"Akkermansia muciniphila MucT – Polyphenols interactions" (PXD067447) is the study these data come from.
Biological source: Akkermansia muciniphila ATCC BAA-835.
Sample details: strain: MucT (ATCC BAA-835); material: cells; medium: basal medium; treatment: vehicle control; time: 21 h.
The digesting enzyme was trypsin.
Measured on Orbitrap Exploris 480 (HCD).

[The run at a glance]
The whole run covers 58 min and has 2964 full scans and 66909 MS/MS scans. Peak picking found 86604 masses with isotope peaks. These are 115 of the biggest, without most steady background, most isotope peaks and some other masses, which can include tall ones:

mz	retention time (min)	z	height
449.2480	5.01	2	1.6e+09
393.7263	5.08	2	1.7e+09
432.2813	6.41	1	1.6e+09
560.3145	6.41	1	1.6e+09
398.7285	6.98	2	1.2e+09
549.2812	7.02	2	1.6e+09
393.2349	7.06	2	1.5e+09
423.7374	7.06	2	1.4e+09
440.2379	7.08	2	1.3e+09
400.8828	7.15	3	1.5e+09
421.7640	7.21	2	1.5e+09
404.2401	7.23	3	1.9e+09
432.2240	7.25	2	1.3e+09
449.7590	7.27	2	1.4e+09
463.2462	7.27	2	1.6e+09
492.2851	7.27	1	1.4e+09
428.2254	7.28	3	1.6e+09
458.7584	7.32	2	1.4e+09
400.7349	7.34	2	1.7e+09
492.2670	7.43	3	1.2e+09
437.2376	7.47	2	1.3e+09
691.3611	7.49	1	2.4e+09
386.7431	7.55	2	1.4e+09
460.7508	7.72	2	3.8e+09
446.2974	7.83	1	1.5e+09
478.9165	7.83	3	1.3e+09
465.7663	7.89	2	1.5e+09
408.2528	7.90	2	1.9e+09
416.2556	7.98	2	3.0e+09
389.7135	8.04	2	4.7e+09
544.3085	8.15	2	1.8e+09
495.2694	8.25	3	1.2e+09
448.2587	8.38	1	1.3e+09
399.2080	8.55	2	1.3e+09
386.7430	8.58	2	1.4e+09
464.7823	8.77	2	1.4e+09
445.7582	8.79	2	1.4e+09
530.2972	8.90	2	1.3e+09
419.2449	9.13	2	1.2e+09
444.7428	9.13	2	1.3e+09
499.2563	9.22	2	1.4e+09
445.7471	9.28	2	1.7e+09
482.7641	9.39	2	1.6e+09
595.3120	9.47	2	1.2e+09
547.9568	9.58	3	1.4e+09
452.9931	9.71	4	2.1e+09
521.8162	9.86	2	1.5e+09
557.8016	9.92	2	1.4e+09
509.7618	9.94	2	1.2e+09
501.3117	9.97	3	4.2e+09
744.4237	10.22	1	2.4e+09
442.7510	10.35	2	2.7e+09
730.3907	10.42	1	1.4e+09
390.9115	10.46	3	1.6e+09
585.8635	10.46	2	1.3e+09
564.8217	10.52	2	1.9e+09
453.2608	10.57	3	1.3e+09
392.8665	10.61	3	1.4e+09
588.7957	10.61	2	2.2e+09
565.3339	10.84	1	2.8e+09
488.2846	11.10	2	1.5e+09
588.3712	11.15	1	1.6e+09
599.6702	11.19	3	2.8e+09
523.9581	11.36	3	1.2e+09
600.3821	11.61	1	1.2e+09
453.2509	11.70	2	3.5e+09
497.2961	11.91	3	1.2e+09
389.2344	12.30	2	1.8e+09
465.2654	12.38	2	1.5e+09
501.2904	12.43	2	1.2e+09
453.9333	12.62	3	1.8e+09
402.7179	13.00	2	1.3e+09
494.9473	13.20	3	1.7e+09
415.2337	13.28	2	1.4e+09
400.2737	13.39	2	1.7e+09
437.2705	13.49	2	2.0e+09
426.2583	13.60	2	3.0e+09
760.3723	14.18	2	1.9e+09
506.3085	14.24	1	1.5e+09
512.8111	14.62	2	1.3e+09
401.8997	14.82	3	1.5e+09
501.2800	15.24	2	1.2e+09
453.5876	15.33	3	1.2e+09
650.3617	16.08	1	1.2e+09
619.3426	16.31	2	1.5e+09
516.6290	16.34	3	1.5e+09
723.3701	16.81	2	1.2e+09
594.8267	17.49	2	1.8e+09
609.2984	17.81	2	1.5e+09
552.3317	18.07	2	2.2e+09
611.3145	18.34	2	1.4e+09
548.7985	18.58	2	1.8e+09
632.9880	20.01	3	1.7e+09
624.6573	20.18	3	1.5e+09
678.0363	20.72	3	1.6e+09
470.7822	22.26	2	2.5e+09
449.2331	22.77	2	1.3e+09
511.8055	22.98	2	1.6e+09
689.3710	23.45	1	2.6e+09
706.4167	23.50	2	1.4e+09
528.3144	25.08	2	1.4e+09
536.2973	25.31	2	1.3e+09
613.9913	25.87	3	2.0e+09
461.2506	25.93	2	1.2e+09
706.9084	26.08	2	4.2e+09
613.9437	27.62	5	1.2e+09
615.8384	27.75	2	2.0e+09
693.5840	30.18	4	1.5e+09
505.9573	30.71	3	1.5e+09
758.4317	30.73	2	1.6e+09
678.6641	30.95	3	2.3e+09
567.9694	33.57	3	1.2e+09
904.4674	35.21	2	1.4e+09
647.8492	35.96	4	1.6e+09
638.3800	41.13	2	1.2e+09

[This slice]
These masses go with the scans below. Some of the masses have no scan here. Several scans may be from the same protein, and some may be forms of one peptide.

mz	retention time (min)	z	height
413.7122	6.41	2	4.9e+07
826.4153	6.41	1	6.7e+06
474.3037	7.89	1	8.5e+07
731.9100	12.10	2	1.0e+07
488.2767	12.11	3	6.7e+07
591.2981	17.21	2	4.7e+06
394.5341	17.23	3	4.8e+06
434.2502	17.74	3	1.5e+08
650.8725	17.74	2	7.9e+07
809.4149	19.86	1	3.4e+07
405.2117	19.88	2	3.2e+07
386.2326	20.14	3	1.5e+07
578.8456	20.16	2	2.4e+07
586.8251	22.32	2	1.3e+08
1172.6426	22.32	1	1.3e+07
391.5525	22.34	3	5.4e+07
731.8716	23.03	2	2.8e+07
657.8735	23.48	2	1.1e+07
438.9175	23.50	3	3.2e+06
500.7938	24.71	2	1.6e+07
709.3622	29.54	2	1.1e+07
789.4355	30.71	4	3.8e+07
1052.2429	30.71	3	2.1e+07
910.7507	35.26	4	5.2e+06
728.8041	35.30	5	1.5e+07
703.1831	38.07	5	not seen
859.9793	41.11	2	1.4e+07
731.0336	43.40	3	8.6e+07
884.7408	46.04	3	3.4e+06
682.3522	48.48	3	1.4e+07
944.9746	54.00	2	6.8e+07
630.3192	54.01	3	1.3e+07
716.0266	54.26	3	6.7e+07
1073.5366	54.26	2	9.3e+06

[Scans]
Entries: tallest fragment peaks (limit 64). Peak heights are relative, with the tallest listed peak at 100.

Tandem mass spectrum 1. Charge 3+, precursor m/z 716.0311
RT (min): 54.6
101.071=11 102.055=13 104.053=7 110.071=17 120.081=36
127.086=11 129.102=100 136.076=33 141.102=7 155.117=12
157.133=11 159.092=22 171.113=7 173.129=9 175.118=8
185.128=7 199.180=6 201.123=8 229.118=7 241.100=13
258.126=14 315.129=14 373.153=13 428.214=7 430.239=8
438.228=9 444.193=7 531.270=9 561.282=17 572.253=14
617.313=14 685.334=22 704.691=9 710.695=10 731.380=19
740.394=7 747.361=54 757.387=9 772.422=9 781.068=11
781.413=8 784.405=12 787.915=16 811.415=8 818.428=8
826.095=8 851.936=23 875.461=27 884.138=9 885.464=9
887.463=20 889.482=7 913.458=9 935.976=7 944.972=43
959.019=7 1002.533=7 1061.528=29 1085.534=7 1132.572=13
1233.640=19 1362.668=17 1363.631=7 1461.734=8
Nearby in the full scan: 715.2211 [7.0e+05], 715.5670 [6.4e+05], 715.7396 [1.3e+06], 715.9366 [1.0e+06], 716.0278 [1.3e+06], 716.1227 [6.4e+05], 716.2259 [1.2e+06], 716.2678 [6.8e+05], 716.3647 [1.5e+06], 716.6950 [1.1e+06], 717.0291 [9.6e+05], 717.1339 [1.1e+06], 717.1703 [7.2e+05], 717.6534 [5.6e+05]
Proposed peptide: [+26.0157]-CKDAGAIVETAWKWMTGPR, fairly high
Protein: UDP-glucose 4-epimerase (Amuc_1125, B2UR66)
Peak assignments:
- 102.06: E immonium
- 104.05: M immonium
- 157.13: int AI-CO
- 159.09: W immonium
- 175.12: y1
- 185.13: int AI
- 201.12: int VE-CO
- 229.12: int VE
- 241.10: b2-NH3
- 258.13: b2
- 315.13: int DAGA
- 373.15: b3
- 430.24: y4
- 438.23: y7^2+
- 444.19: b4
- 531.27: y8^2+
- 561.28: y5
- 572.25: b6
- 617.31: y10^2+
- 685.33: b7
- 731.38: y12^2+
- 747.36: y6
- 784.41: b8
- 787.92: y13^2+
- 851.94: y15^2+
- 875.46: y7
- 887.46: y16^2+
- 913.46: b9
- 935.98: y17-H2O^2+
- 944.97: y17^2+
- 1061.53: y8
- 1085.53: b11
- 1132.57: y9
- 1233.64: y10
- 1362.67: y11
- 1461.73: y12

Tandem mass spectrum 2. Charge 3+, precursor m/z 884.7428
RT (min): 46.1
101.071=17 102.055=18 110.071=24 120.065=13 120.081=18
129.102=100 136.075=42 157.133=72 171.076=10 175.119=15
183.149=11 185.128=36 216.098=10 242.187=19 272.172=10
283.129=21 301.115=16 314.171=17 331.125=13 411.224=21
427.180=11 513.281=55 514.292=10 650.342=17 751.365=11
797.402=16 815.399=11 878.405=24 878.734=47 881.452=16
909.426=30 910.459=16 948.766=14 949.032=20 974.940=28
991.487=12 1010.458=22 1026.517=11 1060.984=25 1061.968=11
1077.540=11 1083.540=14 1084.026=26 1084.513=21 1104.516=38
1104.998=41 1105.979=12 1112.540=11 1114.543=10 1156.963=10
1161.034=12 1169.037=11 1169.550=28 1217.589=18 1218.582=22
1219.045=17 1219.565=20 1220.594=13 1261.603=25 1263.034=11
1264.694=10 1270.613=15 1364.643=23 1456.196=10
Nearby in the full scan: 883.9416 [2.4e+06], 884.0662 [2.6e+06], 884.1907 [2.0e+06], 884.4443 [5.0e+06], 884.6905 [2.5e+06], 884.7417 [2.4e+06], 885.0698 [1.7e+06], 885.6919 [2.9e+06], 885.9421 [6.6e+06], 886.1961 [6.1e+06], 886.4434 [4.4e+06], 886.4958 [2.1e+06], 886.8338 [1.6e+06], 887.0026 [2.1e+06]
Proposed peptide: QSDLSTAMGMGAHFCGFIFHPGSPR with an M+1 precursor, high
Protein: N-(5'-phosphoribosyl)anthranilate isomerase (trpF, B2ULG8)
Peak assignments:
- 101.07: a1
- 110.07: H immonium
- 120.08: F immonium
- 175.12: y1
- 216.10: b2
- 272.17: y2
- 331.13: b3
- 427.18: b4-NH3
- 513.28: y5
- 650.34: y6
- 751.37: y13^2+
- 797.40: y7
- 815.40: y15^2+
- 878.41: prec-H2O^3+
- 878.73: prec-NH3^3+
- 909.43: y17^2+
- 974.94: y18^2+
- 1010.46: y19^2+
- 1060.98: y20^2+
- 1104.52: y21^2+
- 1161.03: y22^2+
- 1217.59: y11
- 1218.58: y11 isotope
- 1364.64: y12

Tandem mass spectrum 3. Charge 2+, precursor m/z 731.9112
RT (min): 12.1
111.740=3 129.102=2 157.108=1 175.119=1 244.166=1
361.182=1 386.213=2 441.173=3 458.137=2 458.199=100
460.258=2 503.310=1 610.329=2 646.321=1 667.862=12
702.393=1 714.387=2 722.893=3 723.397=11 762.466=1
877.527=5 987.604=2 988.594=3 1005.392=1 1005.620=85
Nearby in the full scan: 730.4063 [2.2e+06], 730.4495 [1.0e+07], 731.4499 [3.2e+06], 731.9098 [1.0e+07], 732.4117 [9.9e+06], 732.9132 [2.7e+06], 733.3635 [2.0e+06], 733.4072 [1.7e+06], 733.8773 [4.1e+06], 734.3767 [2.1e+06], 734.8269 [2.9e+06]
Proposed peptide: REGDPPRLIANPK, low
Protein: UDP-glucose 4-epimerase (Amuc_1125, B2UR66), if the peptide is right
Peak assignments:
- 129.10: y1-H2O
- 244.17: y2
- 441.17: b4-NH3
- 458.20: b4
- 503.31: y9^2+
- 610.33: b11^2+
- 723.40: prec-NH3^2+
- 988.59: y9-NH3
- 1005.62: y9

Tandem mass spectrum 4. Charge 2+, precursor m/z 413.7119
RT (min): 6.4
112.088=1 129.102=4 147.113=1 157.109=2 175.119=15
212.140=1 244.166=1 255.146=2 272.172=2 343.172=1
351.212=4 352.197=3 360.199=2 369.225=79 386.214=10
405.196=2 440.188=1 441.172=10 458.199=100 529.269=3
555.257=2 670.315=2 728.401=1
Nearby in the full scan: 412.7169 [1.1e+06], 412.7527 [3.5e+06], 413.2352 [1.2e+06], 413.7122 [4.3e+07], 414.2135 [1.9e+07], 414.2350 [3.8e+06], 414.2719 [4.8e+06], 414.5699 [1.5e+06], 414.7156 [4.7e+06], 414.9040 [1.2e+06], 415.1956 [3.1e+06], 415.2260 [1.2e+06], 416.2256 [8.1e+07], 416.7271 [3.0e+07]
Proposed peptide: REGDPPR, high
Protein: UDP-glucose 4-epimerase (Amuc_1125, B2UR66)
Peak assignments:
- 112.09: R-NH3 immonium
- 157.11: y1-H2O
- 175.12: y1
- 255.15: y2-NH3
- 272.17: y2
- 343.17: b3
- 351.21: y3-H2O
- 352.20: y3-NH3
- 369.23: y3
- 405.20: prec-NH3^2+
- 440.19: b4-H2O
- 441.17: b4-NH3
- 458.20: b4
- 555.26: b5
- 670.32: y6

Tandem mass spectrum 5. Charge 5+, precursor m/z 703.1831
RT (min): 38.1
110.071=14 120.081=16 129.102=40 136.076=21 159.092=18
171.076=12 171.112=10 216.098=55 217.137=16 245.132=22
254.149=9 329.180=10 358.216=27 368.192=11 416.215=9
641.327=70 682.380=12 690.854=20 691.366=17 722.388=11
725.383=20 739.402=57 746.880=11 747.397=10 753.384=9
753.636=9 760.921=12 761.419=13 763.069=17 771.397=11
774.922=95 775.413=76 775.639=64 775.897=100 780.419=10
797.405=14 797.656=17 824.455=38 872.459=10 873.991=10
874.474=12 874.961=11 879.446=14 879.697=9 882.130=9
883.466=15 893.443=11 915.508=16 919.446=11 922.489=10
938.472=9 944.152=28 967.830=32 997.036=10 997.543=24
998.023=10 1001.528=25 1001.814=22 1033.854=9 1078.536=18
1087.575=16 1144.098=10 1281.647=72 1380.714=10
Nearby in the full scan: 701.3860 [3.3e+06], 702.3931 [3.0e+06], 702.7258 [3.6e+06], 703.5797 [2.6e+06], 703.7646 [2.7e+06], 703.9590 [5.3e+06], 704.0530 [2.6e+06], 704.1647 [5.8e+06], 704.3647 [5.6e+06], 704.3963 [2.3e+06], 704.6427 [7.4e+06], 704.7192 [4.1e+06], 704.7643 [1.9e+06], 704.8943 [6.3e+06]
Proposed peptide: MLLIGKPAPHFSANAVVNGTIVPDFSLDQFKGK, fairly high
Protein: Alkyl hydroperoxide reductase/ Thiol specific antioxidant/ Mal allergen (Amuc_1321, B2UKM2)
Peak assignments:
- 110.07: H immonium
- 120.08: F immonium
- 129.10: y1-H2O
- 217.14: a2
- 245.13: b2
- 358.22: b3
- 641.33: y11^2+
- 682.38: b13^2+
- 690.85: y12^2+
- 722.39: y6
- 739.40: b14^2+
- 747.40: y13^2+
- 774.92: b15^2+
- 824.46: b16^2+
- 873.99: b17^2+
- 883.47: y16^2+
- 1001.53: b20-NH3^2+
- 1281.65: y11
- 1380.71: y12

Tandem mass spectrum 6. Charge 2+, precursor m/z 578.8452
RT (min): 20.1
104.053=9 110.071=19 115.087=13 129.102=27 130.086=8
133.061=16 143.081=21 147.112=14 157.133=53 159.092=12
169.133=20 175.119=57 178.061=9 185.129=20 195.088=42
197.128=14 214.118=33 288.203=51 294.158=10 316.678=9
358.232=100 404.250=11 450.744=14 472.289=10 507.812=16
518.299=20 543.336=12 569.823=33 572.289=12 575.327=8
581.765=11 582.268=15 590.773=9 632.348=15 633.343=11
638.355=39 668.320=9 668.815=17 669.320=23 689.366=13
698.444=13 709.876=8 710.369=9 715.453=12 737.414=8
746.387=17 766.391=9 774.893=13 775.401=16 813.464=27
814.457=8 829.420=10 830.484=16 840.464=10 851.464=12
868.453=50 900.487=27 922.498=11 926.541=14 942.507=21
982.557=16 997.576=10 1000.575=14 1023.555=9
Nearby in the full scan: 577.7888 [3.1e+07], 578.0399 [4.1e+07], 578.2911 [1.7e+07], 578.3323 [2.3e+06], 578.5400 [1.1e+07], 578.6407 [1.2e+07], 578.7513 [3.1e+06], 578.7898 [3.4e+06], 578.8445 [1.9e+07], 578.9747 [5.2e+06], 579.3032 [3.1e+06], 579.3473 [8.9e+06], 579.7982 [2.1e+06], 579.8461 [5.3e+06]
Proposed peptide: AAALDSALIRR, high
Protein: N-(5'-phosphoribosyl)anthranilate isomerase (trpF, B2ULG8)
Peak assignments:
- 115.09: a2
- 143.08: b2
- 175.12: y1
- 214.12: b3
- 358.23: y6^2+
- 472.29: y8^2+
- 507.81: y9^2+
- 715.45: y6
- 813.46: y7-NH3
- 830.48: y7
- 926.54: y8-NH3
- 982.56: b10
- 997.58: y9-NH3
Probable second peptide in the scan: ALMKEHTANVSFSGLK, charge 3, m/z 578.31; its peaks: y1 147.11, b2 185.13, y4 404.25, y6 638.36, b6 710.37, y7 737.41, y8 851.46, y9 922.50

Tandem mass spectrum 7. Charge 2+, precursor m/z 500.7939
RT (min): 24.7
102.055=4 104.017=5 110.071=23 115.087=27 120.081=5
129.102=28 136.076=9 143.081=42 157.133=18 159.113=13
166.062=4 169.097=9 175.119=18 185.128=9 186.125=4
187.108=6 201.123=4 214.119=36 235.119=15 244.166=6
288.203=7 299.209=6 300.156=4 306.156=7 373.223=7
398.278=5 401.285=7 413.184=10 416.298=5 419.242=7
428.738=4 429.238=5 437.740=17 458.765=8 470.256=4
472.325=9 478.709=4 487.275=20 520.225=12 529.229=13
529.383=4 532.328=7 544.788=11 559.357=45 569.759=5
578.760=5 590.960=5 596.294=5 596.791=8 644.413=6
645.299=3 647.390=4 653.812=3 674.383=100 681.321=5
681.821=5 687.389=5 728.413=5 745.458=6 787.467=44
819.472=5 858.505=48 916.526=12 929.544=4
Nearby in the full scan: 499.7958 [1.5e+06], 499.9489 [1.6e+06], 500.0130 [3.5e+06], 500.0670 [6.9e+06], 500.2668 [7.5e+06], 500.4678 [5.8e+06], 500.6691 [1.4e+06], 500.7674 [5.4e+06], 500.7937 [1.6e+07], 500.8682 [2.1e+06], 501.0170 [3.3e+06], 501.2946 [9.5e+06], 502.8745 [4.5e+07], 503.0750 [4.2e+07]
Against scan 6, the neutral mass is about 156.10 Da lighter. Shared peaks include that scan's b2, b3 and y1. Moved by the same mass: that scan's y6 to 559.36 (y5 here), y7 to 674.38 (y6 here).
Proposed peptide: AAALDSALIR, high
Protein: N-(5'-phosphoribosyl)anthranilate isomerase (trpF, B2ULG8)
Peak assignments:
- 115.09: a2
- 143.08: b2
- 157.13: int AL-CO
- 175.12: y1
- 185.13: int AL
- 186.13: a3
- 214.12: b3
- 288.20: y2
- 300.16: int ALD
- 401.29: y3
- 472.33: y4
- 559.36: y5
- 674.38: y6
- 787.47: y7
- 858.51: y8
- 929.54: y9

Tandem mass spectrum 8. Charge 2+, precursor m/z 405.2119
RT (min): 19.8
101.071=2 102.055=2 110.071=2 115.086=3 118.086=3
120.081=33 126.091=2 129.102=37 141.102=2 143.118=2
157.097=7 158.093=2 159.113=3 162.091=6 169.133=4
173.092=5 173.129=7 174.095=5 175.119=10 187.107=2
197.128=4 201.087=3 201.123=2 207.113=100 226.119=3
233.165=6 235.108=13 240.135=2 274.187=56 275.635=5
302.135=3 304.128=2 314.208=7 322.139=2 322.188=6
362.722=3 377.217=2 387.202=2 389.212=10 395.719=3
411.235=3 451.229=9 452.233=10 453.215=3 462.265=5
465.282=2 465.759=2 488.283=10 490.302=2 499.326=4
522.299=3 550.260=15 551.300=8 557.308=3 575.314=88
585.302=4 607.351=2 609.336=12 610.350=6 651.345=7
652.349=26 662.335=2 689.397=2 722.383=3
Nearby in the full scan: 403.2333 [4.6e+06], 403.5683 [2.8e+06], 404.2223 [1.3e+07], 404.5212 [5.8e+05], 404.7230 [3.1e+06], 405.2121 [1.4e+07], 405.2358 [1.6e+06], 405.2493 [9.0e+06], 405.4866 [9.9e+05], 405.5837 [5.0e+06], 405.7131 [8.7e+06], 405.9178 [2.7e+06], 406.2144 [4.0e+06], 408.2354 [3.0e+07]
Proposed peptide: SFSVDVR, high
Protein: Major facilitator superfamily MFS_1 (Amuc_1424, B2UKX3)
Peak assignments:
- 120.08: F immonium
- 158.09: y1-NH3
- 159.11: int SV-CO
- 175.12: y1
- 187.11: int SV
- 207.11: a2
- 235.11: b2
- 274.19: y2
- 302.14: int SVD
- 304.13: b3-H2O
- 322.14: b3
- 389.21: y3
- 488.28: y4
- 557.31: y5-H2O
- 575.31: y5
- 722.38: y6

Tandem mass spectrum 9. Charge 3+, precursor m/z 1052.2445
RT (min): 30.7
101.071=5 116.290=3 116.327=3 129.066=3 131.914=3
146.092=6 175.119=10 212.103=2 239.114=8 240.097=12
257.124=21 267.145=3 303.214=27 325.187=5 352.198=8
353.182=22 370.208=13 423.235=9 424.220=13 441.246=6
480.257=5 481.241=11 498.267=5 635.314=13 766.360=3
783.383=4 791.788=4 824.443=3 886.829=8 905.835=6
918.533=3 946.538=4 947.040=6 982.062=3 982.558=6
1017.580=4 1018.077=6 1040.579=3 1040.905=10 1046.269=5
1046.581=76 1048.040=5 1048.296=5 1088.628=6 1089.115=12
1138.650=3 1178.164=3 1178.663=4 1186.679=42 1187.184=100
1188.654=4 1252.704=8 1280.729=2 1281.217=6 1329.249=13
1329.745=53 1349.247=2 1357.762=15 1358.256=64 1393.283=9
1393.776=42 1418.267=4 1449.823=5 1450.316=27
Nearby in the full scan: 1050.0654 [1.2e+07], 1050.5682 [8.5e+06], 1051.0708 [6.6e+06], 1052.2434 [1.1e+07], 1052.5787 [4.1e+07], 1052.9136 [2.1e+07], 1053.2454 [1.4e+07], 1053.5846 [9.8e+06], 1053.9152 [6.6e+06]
Proposed peptide: QQLAGPGMPVAAAAGPAPVRENSILLIGGDKR, fairly high
Protein: Major facilitator superfamily MFS_1 (Amuc_1424, B2UKX3)
Peak assignments:
- 101.07: a1
- 129.07: int AG
- 175.12: y1
- 212.10: int GPG
- 239.11: b2-H2O
- 240.10: b2-NH3
- 257.12: b2
- 303.21: y2
- 352.20: b3-H2O
- 353.18: b3-NH3
- 370.21: b3
- 423.24: b4-H2O
- 424.22: b4-NH3
- 441.25: b4
- 480.26: b5-H2O
- 481.24: b5-NH3
- 498.27: b5
- 635.31: b7-NH3
- 766.36: b8-NH3
- 783.38: b8
- 946.54: y18^2+
- 947.04: y18^2+ isotope
- 982.06: y19^2+
- 982.56: y19^2+ isotope
- 1017.58: y20^2+
- 1018.08: y20^2+ isotope
- 1046.58: prec-NH3^3+
- 1088.63: y22^2+
- 1178.16: y24-NH3^2+
- 1178.66: y24-NH3^2+ isotope
- 1186.68: y24^2+
- 1187.18: y24^2+ isotope
- 1280.73: y26^2+
- 1329.25: y27^2+
- 1349.25: y28-NH3^2+
- 1357.76: y28^2+
- 1393.28: y29^2+
- 1418.27: b30-NH3^2+
- 1449.82: y30^2+

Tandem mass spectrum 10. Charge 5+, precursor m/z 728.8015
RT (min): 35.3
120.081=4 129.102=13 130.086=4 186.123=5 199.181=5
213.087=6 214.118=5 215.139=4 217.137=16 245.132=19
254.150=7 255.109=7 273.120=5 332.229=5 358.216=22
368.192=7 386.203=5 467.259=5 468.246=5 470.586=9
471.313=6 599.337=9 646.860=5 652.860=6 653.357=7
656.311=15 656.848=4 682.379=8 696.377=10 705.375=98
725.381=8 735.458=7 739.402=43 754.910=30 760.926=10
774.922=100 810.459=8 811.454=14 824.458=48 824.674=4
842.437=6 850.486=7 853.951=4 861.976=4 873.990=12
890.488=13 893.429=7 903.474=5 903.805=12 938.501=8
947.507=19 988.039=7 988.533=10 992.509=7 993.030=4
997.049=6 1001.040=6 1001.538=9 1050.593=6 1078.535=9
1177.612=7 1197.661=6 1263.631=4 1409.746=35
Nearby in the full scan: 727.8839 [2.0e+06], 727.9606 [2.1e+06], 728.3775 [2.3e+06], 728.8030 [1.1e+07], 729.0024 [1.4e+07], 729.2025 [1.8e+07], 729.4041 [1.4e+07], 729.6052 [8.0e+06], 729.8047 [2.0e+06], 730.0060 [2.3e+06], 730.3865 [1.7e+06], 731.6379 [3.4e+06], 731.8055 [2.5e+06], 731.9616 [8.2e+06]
Compared with scan 5, the neutral mass is about 128.09 Da heavier. Recurring here: scan 5's b2, b3, b13^2+, b14^2+, b15^2+, b16^2+ and b17^2+. Moved by the same mass, divided by the ion's charge: scan 5's y6 to 850.49 (y7 here), y11 to 1409.75 (y12 here), y11^2+ to 705.38 (y12^2+ here), y12^2+ to 754.91 (y13^2+ here), y13^2+ to 811.45 (y14^2+ here).
Proposed peptide: MLLIGKPAPHFSANAVVNGTIVPDFSLDQFKGKK, high
Protein: Alkyl hydroperoxide reductase/ Thiol specific antioxidant/ Mal allergen (Amuc_1321, B2UKM2)
Peak assignments:
- 120.08: F immonium
- 129.10: y1-H2O
- 130.09: y1-NH3
- 186.12: int GK
- 213.09: int PD
- 214.12: int VN
- 215.14: int TI
- 217.14: a2
- 245.13: b2
- 255.11: int SAN-H2O
- 273.12: int SAN
- 332.23: y3
- 358.22: b3
- 386.20: int NGTI
- 470.59: y12^3+
- 599.34: y10^2+
- 646.86: b12^2+
- 656.85: y11^2+
- 682.38: b13^2+
- 696.38: y12-H2O^2+
- 705.38: y12^2+
- 735.46: y6
- 739.40: b14^2+
- 754.91: y13^2+
- 774.92: b15^2+
- 811.45: y14^2+
- 824.46: b16^2+
- 850.49: y7
- 861.98: y15^2+
- 873.99: b17^2+
- 890.49: y16^2+
- 938.50: y17-H2O^2+
- 947.51: y17^2+
- 988.04: y18-H2O^2+
- 988.53: y18-NH3^2+
- 997.05: y18^2+
- 1001.04: b20-H2O^2+
- 1001.54: b20-NH3^2+
- 1050.59: y9
- 1197.66: y10
- 1409.75: y12

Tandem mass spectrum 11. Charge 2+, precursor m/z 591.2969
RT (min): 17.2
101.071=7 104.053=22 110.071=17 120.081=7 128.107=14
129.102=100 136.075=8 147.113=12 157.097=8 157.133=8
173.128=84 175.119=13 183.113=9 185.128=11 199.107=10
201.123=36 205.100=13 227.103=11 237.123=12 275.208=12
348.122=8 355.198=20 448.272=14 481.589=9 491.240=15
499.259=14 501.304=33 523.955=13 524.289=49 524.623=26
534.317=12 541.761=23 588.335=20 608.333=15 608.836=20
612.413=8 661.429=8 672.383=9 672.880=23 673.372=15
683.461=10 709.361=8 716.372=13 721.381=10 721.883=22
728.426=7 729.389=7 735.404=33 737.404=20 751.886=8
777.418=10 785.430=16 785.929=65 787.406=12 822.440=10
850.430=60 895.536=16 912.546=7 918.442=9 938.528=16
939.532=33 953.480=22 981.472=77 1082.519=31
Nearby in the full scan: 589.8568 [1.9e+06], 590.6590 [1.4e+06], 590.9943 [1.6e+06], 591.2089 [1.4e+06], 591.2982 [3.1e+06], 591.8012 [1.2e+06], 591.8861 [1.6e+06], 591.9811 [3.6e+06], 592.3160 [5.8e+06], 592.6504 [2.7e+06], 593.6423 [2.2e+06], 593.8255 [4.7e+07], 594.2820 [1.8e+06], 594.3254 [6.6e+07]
Proposed peptide: VTMDFSPEKK, high
Protein: Permease YjgP/YjgQ family protein (Amuc_0318, B2UMV4)
Peak assignments:
- 104.05: M immonium
- 120.08: F immonium
- 129.10: y1-H2O
- 147.11: y1
- 173.13: a2
- 183.11: b2-H2O
- 201.12: b2
- 275.21: y2
- 348.12: int TMD
- 355.20: int PEK
- 491.24: y8^2+
- 501.30: y4
- 541.76: y9^2+
- 588.34: y5
- 735.40: y6
- 850.43: y7
- 981.47: y8
- 1082.52: y9

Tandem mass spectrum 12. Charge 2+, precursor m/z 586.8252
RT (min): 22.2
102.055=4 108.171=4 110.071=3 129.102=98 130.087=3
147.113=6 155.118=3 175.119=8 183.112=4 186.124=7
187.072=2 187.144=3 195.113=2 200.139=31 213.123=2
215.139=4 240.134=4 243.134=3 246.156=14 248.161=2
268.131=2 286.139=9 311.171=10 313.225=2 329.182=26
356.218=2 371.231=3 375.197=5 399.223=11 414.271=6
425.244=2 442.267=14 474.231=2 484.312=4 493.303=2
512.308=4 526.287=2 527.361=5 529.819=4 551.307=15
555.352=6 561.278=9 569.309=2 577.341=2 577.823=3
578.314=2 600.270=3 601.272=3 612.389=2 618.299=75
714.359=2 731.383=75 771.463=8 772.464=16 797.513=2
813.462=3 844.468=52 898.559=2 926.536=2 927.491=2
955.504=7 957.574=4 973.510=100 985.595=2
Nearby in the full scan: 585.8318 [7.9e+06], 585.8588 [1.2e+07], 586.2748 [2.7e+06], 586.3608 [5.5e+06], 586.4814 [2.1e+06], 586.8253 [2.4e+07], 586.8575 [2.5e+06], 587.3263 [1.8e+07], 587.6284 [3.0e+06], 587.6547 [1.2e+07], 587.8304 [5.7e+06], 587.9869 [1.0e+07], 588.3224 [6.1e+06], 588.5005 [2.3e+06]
Proposed peptide: AKEILGWEAR, high
Protein: UDP-glucose 4-epimerase (Amuc_1125, B2UR66)
Peak assignments:
- 102.06: E immonium
- 175.12: y1
- 183.11: b2-NH3
- 200.14: b2
- 215.14: int EI-CO
- 243.13: int EI
- 246.16: y2
- 311.17: b3-H2O
- 329.18: b3
- 356.22: int EIL
- 371.23: int KEI
- 375.20: y3
- 414.27: a4
- 425.24: b4-NH3
- 442.27: b4
- 484.31: int KEIL
- 551.31: y9^2+
- 555.35: b5
- 561.28: y4
- 577.82: prec-H2O^2+
- 578.31: prec-NH3^2+
- 601.27: y5-NH3
- 618.30: y5
- 714.36: y6-NH3
- 731.38: y6
- 844.47: y7
- 927.49: b8
- 955.50: y8-H2O
- 973.51: y8

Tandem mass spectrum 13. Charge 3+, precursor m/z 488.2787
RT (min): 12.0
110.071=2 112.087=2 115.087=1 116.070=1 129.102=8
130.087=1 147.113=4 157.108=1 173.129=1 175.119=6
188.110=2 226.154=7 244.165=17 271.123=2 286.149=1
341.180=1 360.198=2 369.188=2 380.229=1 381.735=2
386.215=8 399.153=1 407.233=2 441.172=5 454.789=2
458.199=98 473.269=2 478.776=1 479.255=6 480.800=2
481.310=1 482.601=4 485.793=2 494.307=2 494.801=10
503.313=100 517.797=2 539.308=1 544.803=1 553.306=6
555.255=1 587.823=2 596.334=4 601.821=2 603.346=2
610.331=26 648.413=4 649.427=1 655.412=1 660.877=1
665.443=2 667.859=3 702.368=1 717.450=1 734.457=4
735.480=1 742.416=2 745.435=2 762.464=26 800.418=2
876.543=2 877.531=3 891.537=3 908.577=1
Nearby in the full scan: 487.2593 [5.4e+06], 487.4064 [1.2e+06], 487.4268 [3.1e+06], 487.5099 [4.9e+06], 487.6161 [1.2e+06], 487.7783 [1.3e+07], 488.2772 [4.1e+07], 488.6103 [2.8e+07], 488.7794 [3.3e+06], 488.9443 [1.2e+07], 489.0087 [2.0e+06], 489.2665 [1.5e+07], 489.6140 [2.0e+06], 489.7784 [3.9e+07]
Against scan 4, the neutral mass is about 636.41 Da heavier. Shared peaks include that scan's b4 and b5. Shifted by that mass: that scan's y2 to 908.58 (y8 here).
Proposed peptide: REGDPPRLIANPK, high
Protein: UDP-glucose 4-epimerase (Amuc_1125, B2UR66)
Peak assignments:
- 112.09: R-NH3 immonium
- 129.10: y1-H2O
- 130.09: y1-NH3
- 147.11: y1
- 226.15: y2-H2O
- 244.17: y2
- 286.15: b2
- 341.18: y3-NH3
- 399.15: int EGDP
- 441.17: b4-NH3
- 454.79: y8^2+
- 458.20: b4
- 482.60: prec-NH3^3+
- 494.80: y9-NH3^2+
- 503.31: y9^2+
- 517.80: b9^2+
- 544.80: b10-NH3^2+
- 553.31: b10^2+
- 555.26: b5
- 601.82: b11-NH3^2+
- 610.33: b11^2+
- 655.41: y6
- 891.54: y8-NH3
- 908.58: y8

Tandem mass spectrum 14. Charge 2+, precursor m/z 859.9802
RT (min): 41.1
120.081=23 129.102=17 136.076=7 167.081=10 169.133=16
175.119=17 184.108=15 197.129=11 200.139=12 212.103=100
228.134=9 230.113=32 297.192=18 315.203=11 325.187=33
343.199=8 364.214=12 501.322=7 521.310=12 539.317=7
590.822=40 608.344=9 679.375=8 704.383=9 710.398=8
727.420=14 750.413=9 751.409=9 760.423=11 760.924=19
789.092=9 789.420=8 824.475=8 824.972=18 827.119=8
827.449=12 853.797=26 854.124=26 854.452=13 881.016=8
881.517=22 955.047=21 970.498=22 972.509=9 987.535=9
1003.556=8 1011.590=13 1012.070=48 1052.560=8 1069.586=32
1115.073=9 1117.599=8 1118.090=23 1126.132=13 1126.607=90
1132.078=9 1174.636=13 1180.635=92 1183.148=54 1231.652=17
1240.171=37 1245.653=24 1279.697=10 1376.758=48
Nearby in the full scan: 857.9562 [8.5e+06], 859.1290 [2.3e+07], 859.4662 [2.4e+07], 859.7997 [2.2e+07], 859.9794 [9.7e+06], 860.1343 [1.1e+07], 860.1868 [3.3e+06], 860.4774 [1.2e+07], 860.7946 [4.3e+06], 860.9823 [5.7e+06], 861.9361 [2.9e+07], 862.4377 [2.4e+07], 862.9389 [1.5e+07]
Proposed peptide: AGTLPVPLGYAAFASVGK, high
Protein: Major facilitator superfamily MFS_1 (Amuc_1424, B2UKX3)
Peak assignments:
- 120.08: F immonium
- 129.10: y1-H2O
- 136.08: Y immonium
- 212.10: b3-H2O
- 230.11: b3
- 315.20: a4
- 325.19: b4-H2O
- 343.20: b4
- 521.31: b6-H2O
- 539.32: b6
- 590.82: y12^2+
- 608.34: y6
- 679.38: y7
- 750.41: y8
- 970.50: y10
- 1180.64: y12
- 1279.70: y13
- 1376.76: y14

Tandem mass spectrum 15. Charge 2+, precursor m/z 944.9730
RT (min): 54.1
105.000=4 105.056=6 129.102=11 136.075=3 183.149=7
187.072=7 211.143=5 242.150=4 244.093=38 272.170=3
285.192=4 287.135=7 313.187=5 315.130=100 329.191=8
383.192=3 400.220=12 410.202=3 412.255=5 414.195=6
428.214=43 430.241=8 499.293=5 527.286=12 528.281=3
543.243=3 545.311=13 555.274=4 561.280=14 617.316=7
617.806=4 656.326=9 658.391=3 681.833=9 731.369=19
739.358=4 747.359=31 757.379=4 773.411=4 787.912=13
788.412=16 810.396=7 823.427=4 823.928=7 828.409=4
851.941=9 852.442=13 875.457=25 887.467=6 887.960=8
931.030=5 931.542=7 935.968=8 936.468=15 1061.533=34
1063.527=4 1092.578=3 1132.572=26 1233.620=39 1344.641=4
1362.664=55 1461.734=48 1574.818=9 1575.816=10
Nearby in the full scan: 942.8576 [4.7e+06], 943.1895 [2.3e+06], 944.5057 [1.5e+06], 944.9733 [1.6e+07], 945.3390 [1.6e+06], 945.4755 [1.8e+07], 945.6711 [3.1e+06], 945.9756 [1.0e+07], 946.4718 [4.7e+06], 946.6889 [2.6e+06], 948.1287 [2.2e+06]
Compared with scan 1, the neutral mass is about 257.14 Da lighter. Shared peaks include scan 1's y10, y10^2+, y11, y12, y12^2+, y13^2+, y15^2+ and y16^2+. Shifted by that mass: that scan's b9 to 656.33 (b7 here), b11 to 828.41 (b9 here).
Proposed peptide: DAGAIVETAWKWMTGPR, high
Protein: UDP-glucose 4-epimerase (Amuc_1125, B2UR66)
Peak assignments:
- 187.07: b2
- 242.15: int GAI
- 244.09: b3
- 272.17: y2
- 287.14: a4
- 313.19: int AGAI
- 315.13: b4
- 329.19: y3
- 400.22: a5
- 410.20: b5-H2O
- 428.21: b5
- 430.24: y4
- 527.29: b6
- 561.28: y5
- 617.32: y10^2+
- 656.33: b7
- 681.83: y11^2+
- 731.37: y12^2+
- 739.36: b8-H2O
- 747.36: y6
- 757.38: b8
- 787.91: y13^2+
- 788.41: y13^2+ isotope
- 810.40: b9-H2O
- 823.43: y14^2+
- 823.93: y14^2+ isotope
- 828.41: b9
- 851.94: y15^2+
- 852.44: y15^2+ isotope
- 875.46: y7
- 887.47: y16^2+
- 935.97: prec-H2O^2+
- 936.47: prec-NH3^2+
- 1061.53: y8
- 1132.57: y9
- 1233.62: y10
- 1344.64: y11-H2O
- 1362.66: y11
- 1461.73: y12
- 1574.82: y13
- 1575.82: y13 isotope

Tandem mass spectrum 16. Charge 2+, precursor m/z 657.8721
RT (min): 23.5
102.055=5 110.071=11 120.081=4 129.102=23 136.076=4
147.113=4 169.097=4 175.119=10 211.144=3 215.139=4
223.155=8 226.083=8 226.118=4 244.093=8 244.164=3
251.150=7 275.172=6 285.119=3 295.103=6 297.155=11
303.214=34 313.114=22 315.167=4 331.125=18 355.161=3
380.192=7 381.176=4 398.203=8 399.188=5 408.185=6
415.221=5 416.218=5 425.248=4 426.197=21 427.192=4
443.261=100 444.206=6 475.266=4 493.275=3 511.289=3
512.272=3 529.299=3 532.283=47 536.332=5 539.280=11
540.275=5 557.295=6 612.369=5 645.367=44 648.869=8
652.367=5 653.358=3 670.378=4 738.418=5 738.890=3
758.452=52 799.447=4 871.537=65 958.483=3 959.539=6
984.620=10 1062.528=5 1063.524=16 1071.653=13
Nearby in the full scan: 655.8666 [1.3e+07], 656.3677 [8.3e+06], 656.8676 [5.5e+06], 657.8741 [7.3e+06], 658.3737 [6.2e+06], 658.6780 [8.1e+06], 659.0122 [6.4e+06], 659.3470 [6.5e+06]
Proposed peptide: ENSILLIGGDKR, fairly high; alternatively ENSIILIGGDKR, very low
Leucine and isoleucine cannot be told apart here.
Protein: Major facilitator superfamily MFS_1 (Amuc_1424, B2UKX3)
Peak assignments, taking the likeliest candidate:
- 102.06: a1
- 175.12: y1
- 226.08: b2-H2O
- 244.09: b2
- 297.16: int NSI-H2O
- 303.21: y2
- 313.11: b3-H2O
- 315.17: int NSI
- 331.13: b3
- 426.20: b4-H2O
- 444.21: b4
- 475.27: y4
- 529.30: a5
- 532.28: y5
- 536.33: y10^2+
- 539.28: b5-H2O
- 557.30: b5
- 645.37: y6
- 648.87: prec-H2O^2+
- 652.37: b6-H2O
- 670.38: b6
- 758.45: y7
- 871.54: y8
- 984.62: y9
- 1071.65: y10

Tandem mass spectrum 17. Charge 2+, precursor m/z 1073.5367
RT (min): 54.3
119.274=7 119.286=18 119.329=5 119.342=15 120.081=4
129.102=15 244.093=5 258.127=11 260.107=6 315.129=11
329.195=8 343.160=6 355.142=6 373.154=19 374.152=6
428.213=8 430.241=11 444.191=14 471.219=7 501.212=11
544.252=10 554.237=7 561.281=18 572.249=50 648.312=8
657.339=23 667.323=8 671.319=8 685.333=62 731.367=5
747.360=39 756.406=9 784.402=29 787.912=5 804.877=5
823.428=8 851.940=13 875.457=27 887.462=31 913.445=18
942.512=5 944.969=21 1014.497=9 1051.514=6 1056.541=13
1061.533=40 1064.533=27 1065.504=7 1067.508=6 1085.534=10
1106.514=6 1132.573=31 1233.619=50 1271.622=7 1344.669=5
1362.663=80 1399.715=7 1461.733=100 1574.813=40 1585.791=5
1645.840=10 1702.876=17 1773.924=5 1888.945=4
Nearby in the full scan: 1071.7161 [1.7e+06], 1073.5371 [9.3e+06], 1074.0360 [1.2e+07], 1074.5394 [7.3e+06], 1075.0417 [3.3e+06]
The same neutral mass as scan 1, in a different charge state and at about the same time. The peaks in common include that scan's y10, y11, y12, y12^2+, y13^2+, y15^2+, y16^2+ and y17^2+.
Proposed peptide: [+26.0157]-CKDAGAIVETAWKWMTGPR, fairly high
Protein: UDP-glucose 4-epimerase (Amuc_1125, B2UR66)
Peak assignments:
- 244.09: int DAG
- 258.13: b2
- 315.13: int DAGA
- 329.20: y3
- 355.14: b3-H2O
- 373.15: b3
- 430.24: y4
- 444.19: b4
- 501.21: b5
- 544.25: y5-NH3
- 554.24: b6-H2O
- 561.28: y5
- 572.25: b6
- 657.34: a7
- 667.32: b7-H2O
- 685.33: b7
- 731.37: y12^2+
- 747.36: y6
- 756.41: a8
- 784.40: b8
- 787.91: y13^2+
- 823.43: y14^2+
- 851.94: y15^2+
- 875.46: y7
- 887.46: y16^2+
- 913.45: b9
- 944.97: y17^2+
- 1014.50: b10
- 1061.53: y8
- 1064.53: prec-H2O^2+
- 1067.51: b11-H2O
- 1085.53: b11
- 1132.57: y9
- 1233.62: y10
- 1271.62: b12
- 1362.66: y11
- 1399.72: b13
- 1461.73: y12
- 1574.81: y13
- 1585.79: b14
- 1645.84: y14
- 1702.88: y15
- 1773.92: y16
- 1888.95: y17

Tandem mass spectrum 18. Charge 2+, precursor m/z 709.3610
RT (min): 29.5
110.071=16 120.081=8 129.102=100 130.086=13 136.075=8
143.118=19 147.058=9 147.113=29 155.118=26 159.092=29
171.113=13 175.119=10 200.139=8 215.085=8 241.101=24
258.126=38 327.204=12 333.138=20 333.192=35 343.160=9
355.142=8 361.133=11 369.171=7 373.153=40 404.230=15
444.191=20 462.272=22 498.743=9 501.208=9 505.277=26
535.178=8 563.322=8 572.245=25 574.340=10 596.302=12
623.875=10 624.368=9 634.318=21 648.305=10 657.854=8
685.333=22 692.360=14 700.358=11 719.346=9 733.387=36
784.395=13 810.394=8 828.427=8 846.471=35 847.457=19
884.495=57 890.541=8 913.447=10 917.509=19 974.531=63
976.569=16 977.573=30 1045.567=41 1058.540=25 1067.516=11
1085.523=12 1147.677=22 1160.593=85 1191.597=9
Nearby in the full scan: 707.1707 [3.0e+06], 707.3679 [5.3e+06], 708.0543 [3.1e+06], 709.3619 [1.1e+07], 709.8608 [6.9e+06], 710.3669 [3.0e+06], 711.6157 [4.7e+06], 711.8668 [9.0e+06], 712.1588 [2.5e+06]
Against scan 17, the neutral mass is about 728.35 Da lighter. The peaks in common include that scan's b3, b4, b5, b6, b7, b8, b9 and b11. Shifted by that mass: that scan's y9 to 404.23 (y3 here), y10 to 505.28 (y4 here), y11 to 634.32 (y5 here), y12 to 733.39 (y6 here), y13 to 846.47 (y7 here).
Proposed peptide: [+26.0157]-CKDAGAIVETAWK, fairly high
Protein: UDP-glucose 4-epimerase (Amuc_1125, B2UR66)
Peak assignments:
- 129.10: y1-H2O
- 130.09: y1-NH3
- 147.11: y1
- 159.09: W immonium
- 241.10: b2-NH3
- 258.13: b2
- 333.19: y2
- 355.14: b3-H2O
- 373.15: b3
- 404.23: y3
- 444.19: b4
- 498.74: b10-H2O^2+
- 501.21: b5
- 505.28: y4
- 572.25: b6
- 634.32: y5
- 685.33: b7
- 700.36: prec-H2O^2+
- 733.39: y6
- 784.40: b8
- 846.47: y7
- 913.45: b9
- 917.51: y8
- 974.53: y9
- 1045.57: y10
- 1067.52: b11-H2O
- 1085.52: b11
- 1160.59: y11

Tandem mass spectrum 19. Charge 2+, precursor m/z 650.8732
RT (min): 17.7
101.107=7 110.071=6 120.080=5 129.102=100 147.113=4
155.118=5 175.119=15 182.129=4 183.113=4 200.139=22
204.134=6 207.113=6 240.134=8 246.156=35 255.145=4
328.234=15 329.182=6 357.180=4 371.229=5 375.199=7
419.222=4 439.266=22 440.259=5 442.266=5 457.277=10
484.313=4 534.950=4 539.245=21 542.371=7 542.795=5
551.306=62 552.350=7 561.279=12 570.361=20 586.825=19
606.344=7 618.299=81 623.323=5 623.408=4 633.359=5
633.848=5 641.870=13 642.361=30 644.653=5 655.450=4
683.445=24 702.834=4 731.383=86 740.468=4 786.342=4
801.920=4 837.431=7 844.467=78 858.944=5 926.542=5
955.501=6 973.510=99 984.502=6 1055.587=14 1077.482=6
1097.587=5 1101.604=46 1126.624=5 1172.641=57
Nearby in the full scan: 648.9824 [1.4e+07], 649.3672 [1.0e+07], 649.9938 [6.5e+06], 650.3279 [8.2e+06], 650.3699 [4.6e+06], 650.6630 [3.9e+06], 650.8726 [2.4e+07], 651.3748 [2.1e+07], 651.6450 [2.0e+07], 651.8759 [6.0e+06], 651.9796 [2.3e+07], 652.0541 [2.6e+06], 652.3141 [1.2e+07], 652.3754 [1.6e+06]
Against scan 12, the neutral mass is about 128.10 Da heavier. The peaks in common include that scan's y2, y3, y4, y5, y6, y7, y8 and y9^2+. Shifted by that mass: scan 12's b2 to 328.23 (b3 here), b3 to 457.28 (b4 here), b4 to 570.36 (b5 here), b5 to 683.45 (b6 here), b8 to 1055.59 (b9 here).
Proposed peptide: KAKEILGWEAR, high
Protein: UDP-glucose 4-epimerase (Amuc_1125, B2UR66)
Peak assignments:
- 101.11: a1
- 175.12: y1
- 182.13: b2-H2O
- 183.11: b2-NH3
- 200.14: b2
- 246.16: y2
- 328.23: b3
- 329.18: int AKE
- 371.23: int KEI
- 375.20: y3
- 439.27: b4-H2O
- 442.27: int AKEI
- 457.28: b4
- 484.31: int KEIL
- 542.80: y9-NH3^2+
- 551.31: y9^2+
- 552.35: b5-H2O
- 561.28: y4
- 570.36: b5
- 586.83: y10^2+
- 618.30: y5
- 641.87: prec-H2O^2+
- 642.36: prec-NH3^2+
- 655.45: a6
- 683.45: b6
- 731.38: y6
- 740.47: b7
- 844.47: y7
- 926.54: b8
- 955.50: y8-H2O
- 973.51: y8
- 1055.59: b9
- 1101.60: y9
- 1126.62: b10
- 1172.64: y10

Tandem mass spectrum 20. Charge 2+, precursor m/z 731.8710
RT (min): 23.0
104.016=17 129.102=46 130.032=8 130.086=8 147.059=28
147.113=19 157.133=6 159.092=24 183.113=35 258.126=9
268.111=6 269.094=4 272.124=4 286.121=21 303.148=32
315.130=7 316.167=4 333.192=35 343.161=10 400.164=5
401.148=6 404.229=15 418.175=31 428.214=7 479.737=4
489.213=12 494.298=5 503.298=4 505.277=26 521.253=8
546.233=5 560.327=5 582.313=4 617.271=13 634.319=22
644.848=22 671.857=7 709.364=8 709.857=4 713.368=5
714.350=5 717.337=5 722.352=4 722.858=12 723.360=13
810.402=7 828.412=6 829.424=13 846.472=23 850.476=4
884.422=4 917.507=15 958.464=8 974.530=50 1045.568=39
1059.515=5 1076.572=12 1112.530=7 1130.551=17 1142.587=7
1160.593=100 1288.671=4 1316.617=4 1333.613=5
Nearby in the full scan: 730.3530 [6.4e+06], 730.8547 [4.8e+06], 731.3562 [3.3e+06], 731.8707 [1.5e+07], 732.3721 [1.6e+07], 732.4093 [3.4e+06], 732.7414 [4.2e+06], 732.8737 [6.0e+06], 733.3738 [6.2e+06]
Compared with scan 18, the neutral mass is about 45.02 Da heavier. The peaks in common include scan 18's y3, y4, y5, y7, y8, y9, y10 and y11. Shifted by that mass: scan 18's b2 to 303.15, b3 to 418.18, b4 to 489.21, b5 to 546.23, b6 to 617.27.
Proposed peptide: C[+71.0371]KDAGAIVETAWK, fairly high
Protein: UDP-glucose 4-epimerase (Amuc_1125, B2UR66)
Peak assignments:
- 129.10: y1-H2O
- 130.09: y1-NH3
- 147.06: a1
- 147.11: y1
- 159.09: W immonium
- 286.12: b2-NH3
- 303.15: b2
- 315.13: int DAGA
- 316.17: y2-NH3
- 333.19: y2
- 400.16: b3-H2O
- 401.15: b3-NH3
- 404.23: y3
- 418.18: b3
- 479.74: b9^2+
- 489.21: b4
- 505.28: y4
- 521.25: b10-H2O^2+
- 546.23: b5
- 617.27: b6
- 634.32: y5
- 644.85: y12^2+
- 722.86: prec-H2O^2+
- 723.36: prec-NH3^2+
- 829.42: b8
- 846.47: y7
- 917.51: y8
- 958.46: b9
- 974.53: y9
- 1045.57: y10
- 1059.52: b10
- 1112.53: b11-H2O
- 1130.55: b11
- 1142.59: y11-H2O
- 1160.59: y11

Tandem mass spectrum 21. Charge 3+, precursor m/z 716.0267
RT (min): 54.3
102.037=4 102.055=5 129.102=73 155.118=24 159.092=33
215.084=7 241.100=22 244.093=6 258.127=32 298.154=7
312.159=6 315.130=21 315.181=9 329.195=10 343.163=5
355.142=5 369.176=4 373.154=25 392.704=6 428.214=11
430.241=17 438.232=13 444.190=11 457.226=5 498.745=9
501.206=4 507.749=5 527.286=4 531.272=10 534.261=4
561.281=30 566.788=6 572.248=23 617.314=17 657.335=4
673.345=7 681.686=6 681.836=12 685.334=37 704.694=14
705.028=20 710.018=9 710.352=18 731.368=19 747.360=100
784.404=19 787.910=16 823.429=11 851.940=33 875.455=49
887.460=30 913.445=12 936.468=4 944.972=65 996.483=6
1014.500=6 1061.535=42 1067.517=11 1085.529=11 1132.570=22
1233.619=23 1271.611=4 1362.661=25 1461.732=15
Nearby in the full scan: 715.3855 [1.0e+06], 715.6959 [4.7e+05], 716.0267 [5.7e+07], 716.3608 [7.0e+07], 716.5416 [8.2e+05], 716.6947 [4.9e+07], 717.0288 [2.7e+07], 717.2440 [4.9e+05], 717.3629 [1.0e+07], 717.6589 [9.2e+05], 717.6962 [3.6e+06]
Same neutral mass as scan 17, in a different charge state and at about the same time. Shared peaks include that scan's y11, y12, y12^2+, y13^2+, y14^2+, y15^2+, y16^2+ and y17^2+.
Proposed peptide: [+26.0157]-CKDAGAIVETAWKWMTGPR, medium
Protein: UDP-glucose 4-epimerase (Amuc_1125, B2UR66), if the peptide is right
Peak assignments:
- 102.04: a1
- 102.06: E immonium
- 159.09: W immonium
- 241.10: b2-NH3
- 244.09: int DAG
- 258.13: b2
- 315.13: int DAGA
- 315.18: int WK
- 329.20: y3
- 355.14: b3-H2O
- 373.15: b3
- 392.70: b8^2+
- 430.24: y4
- 438.23: y7^2+
- 444.19: b4
- 457.23: b9^2+
- 498.75: b10-H2O^2+
- 507.75: b10^2+
- 531.27: y8^2+
- 534.26: b11-H2O^2+
- 561.28: y5
- 566.79: y9^2+
- 572.25: b6
- 617.31: y10^2+
- 657.34: a7
- 681.84: y11^2+
- 685.33: b7
- 710.02: prec-H2O^3+
- 710.35: prec-NH3^3+
- 731.37: y12^2+
- 747.36: y6
- 784.40: b8
- 787.91: y13^2+
- 823.43: y14^2+
- 851.94: y15^2+
- 875.46: y7
- 887.46: y16^2+
- 913.45: b9
- 944.97: y17^2+
- 996.48: b10-H2O
- 1014.50: b10
- 1061.54: y8
- 1067.52: b11-H2O
- 1085.53: b11
- 1132.57: y9
- 1233.62: y10
- 1271.61: b12
- 1362.66: y11
- 1461.73: y12

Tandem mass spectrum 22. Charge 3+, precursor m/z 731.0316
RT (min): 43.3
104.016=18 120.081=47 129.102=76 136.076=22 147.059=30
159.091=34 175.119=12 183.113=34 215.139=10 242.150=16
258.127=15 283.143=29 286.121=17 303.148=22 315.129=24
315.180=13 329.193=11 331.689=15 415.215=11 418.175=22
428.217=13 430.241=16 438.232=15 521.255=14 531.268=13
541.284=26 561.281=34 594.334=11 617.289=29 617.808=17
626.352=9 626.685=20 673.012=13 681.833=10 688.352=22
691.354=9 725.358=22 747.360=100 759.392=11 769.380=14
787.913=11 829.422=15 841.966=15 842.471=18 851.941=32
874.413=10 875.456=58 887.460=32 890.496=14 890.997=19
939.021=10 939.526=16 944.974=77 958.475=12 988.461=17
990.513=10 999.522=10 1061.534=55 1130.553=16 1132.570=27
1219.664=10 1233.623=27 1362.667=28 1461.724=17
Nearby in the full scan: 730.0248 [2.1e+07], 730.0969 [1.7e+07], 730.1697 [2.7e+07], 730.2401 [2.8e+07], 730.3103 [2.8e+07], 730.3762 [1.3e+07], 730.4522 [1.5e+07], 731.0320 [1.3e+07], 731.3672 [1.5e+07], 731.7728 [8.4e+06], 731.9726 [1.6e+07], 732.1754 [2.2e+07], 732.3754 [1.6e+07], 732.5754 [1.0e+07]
Compared with scan 20, this peptide measures about 728.35 Da heavier. Recurring here: that scan's b2, b3, b8, b9 and b11. Shifted by that mass: that scan's y1 to 875.46 (y7 here), y2 to 1061.53 (y8 here), y3 to 1132.57 (y9 here), y4 to 1233.62 (y10 here), y5 to 1362.67 (y11 here).
Proposed peptide: C[+71.0371]KDAGAIVETAWKWMTGPR, medium
Protein: UDP-glucose 4-epimerase (Amuc_1125, B2UR66), if the peptide is right
Peak assignments:
- 147.06: a1
- 159.09: W immonium
- 175.12: y1
- 242.15: int GAI
- 286.12: b2-NH3
- 303.15: b2
- 315.13: int DAGA
- 315.18: int WK
- 329.19: y3
- 415.22: b8^2+
- 418.18: b3
- 430.24: y4
- 438.23: y7^2+
- 521.26: b10-H2O^2+
- 531.27: y8^2+
- 561.28: y5
- 673.01: y18^3+
- 681.83: y11^2+
- 725.36: prec-NH3^3+
- 747.36: y6
- 787.91: y13^2+
- 829.42: b8
- 851.94: y15^2+
- 875.46: y7
- 887.46: y16^2+
- 944.97: y17^2+
- 958.48: b9
- 1061.53: y8
- 1130.55: b11
- 1132.57: y9
- 1233.62: y10
- 1362.67: y11
- 1461.72: y12

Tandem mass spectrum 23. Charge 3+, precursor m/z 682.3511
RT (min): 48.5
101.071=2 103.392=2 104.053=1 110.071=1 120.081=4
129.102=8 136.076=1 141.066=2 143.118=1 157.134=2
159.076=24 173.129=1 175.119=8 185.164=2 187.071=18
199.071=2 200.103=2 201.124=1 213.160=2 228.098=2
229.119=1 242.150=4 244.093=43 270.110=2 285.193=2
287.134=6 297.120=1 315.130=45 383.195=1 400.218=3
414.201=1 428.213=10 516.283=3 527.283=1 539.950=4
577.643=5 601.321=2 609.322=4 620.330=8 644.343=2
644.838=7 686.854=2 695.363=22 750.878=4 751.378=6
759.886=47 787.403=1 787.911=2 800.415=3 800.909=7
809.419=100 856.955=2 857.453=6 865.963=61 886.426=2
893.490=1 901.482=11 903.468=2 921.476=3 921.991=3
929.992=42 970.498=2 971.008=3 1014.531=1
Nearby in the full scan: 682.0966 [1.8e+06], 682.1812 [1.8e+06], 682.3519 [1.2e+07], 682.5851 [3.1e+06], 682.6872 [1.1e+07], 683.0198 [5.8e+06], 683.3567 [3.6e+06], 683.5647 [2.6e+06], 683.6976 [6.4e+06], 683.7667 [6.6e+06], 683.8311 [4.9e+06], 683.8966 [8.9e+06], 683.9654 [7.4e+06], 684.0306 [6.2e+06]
Against scan 15, the neutral mass is about 156.10 Da heavier. Shared peaks include scan 15's b2, b3, b4, b5 and b6. Shifted by that mass, divided by the ion's charge: scan 15's y6 to 903.47 (y7 here), y10^2+ to 695.36 (y11^2+ here), y11^2+ to 759.89 (y12^2+ here), y12^2+ to 809.42 (y13^2+ here), y13^2+ to 865.96 (y14^2+ here).
Proposed peptide: DAGAIVETAWKWMTGPRR, high
Protein: UDP-glucose 4-epimerase (Amuc_1125, B2UR66)
Peak assignments:
- 104.05: M immonium
- 159.08: a2
- 175.12: y1
- 185.16: int IV-CO
- 187.07: b2
- 200.10: int AGA
- 201.12: int VE-CO
- 213.16: int IV
- 229.12: int VE
- 242.15: int GAI
- 244.09: b3
- 287.13: a4
- 297.12: b4-H2O
- 315.13: b4
- 400.22: a5
- 428.21: b5
- 516.28: y8^2+
- 527.28: b6
- 601.32: y15^3+
- 609.32: y9^2+
- 620.33: y16^3+
- 644.84: y10^2+
- 686.85: y11-NH3^2+
- 695.36: y11^2+
- 750.88: y12-H2O^2+
- 751.38: y12-NH3^2+
- 759.89: y12^2+
- 800.42: y13-H2O^2+
- 800.91: y13-NH3^2+
- 809.42: y13^2+
- 856.96: y14-H2O^2+
- 857.45: y14-NH3^2+
- 865.96: y14^2+
- 901.48: y15^2+
- 903.47: y7
- 921.48: y16-NH3^2+
- 929.99: y16^2+
- 1014.53: y8-NH3

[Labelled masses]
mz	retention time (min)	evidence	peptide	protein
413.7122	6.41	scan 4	REGDPPR	UDP-glucose 4-epimerase (B2UR66)
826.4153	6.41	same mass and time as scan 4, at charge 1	REGDPPR	UDP-glucose 4-epimerase (B2UR66)
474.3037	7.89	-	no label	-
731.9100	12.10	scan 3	REGDPPRLIANPK (uncertain)	UDP-glucose 4-epimerase (B2UR66), if the peptide is right
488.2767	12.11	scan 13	REGDPPRLIANPK	UDP-glucose 4-epimerase (B2UR66)
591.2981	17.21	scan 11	VTMDFSPEKK	Permease YjgP/YjgQ family protein (B2UMV4)
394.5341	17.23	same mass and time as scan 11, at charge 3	VTMDFSPEKK	Permease YjgP/YjgQ family protein (B2UMV4)
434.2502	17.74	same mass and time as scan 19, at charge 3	KAKEILGWEAR	UDP-glucose 4-epimerase (B2UR66)
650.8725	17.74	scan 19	KAKEILGWEAR	UDP-glucose 4-epimerase (B2UR66)
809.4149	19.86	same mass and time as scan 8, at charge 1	SFSVDVR	Major facilitator superfamily MFS_1 (B2UKX3)
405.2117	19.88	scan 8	SFSVDVR	Major facilitator superfamily MFS_1 (B2UKX3)
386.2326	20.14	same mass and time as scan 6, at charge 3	AAALDSALIRR	trpF
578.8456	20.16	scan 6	AAALDSALIRR	trpF
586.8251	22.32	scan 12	AKEILGWEAR	UDP-glucose 4-epimerase (B2UR66)
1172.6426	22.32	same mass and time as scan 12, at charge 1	AKEILGWEAR	UDP-glucose 4-epimerase (B2UR66)
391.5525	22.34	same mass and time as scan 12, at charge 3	AKEILGWEAR	UDP-glucose 4-epimerase (B2UR66)
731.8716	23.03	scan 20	C[+71.0371]KDAGAIVETAWK	UDP-glucose 4-epimerase (B2UR66)
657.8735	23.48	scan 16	ENSILLIGGDKR	Major facilitator superfamily MFS_1 (B2UKX3)
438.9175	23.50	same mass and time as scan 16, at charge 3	ENSILLIGGDKR	Major facilitator superfamily MFS_1 (B2UKX3)
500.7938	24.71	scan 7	AAALDSALIR	trpF
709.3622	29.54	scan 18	[+26.0157]-CKDAGAIVETAWK	UDP-glucose 4-epimerase (B2UR66)
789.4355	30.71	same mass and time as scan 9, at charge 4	QQLAGPGMPVAAAAGPAPVRENSILLIGGDKR	Major facilitator superfamily MFS_1 (B2UKX3)
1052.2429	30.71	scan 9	QQLAGPGMPVAAAAGPAPVRENSILLIGGDKR	Major facilitator superfamily MFS_1 (B2UKX3)
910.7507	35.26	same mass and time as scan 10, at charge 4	MLLIGKPAPHFSANAVVNGTIVPDFSLDQFKGKK	Alkyl hydroperoxide reductase/ Thiol specific antioxidant/ Mal allergen (B2UKM2)
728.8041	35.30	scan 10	MLLIGKPAPHFSANAVVNGTIVPDFSLDQFKGKK	Alkyl hydroperoxide reductase/ Thiol specific antioxidant/ Mal allergen (B2UKM2)
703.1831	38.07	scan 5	MLLIGKPAPHFSANAVVNGTIVPDFSLDQFKGK	Alkyl hydroperoxide reductase/ Thiol specific antioxidant/ Mal allergen (B2UKM2)
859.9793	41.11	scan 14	AGTLPVPLGYAAFASVGK	Major facilitator superfamily MFS_1 (B2UKX3)
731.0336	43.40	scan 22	C[+71.0371]KDAGAIVETAWKWMTGPR (uncertain)	UDP-glucose 4-epimerase (B2UR66), if the peptide is right
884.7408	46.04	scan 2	QSDLSTAMGMGAHFCGFIFHPGSPR with an M+1 precursor	trpF
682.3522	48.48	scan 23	DAGAIVETAWKWMTGPRR	UDP-glucose 4-epimerase (B2UR66)
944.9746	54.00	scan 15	DAGAIVETAWKWMTGPR	UDP-glucose 4-epimerase (B2UR66)
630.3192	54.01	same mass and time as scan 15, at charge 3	DAGAIVETAWKWMTGPR	UDP-glucose 4-epimerase (B2UR66)
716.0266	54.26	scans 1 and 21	[+26.0157]-CKDAGAIVETAWKWMTGPR	UDP-glucose 4-epimerase (B2UR66)
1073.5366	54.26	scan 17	[+26.0157]-CKDAGAIVETAWKWMTGPR	UDP-glucose 4-epimerase (B2UR66)

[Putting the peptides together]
- Scans 1, 4, 12, 13, 15, 17, 18, 19, 20 and 23: 8 peptides of UDP-glucose 4-epimerase (Amuc_1125, B2UR66). These scans cover residues 283-326 of its 329 residues. Scans 3, 21 and 22 may belong here too.
- Scans 2, 6 and 7: 3 peptides of N-(5'-phosphoribosyl)anthranilate isomerase (trpF, B2ULG8). These scans cover residues 16-40 and 47-57 of its 215 residues.
- Scans 5 and 10: 2 peptides of Alkyl hydroperoxide reductase/ Thiol specific antioxidant/ Mal allergen (Amuc_1321, B2UKM2). These scans cover residues 1-34 of its 207 residues.
- Scans 8, 9, 14 and 16: 4 peptides of Major facilitator superfamily MFS_1 (Amuc_1424, B2UKX3). These scans cover residues 32-38, 110-127 and 273-304 of its 850 residues.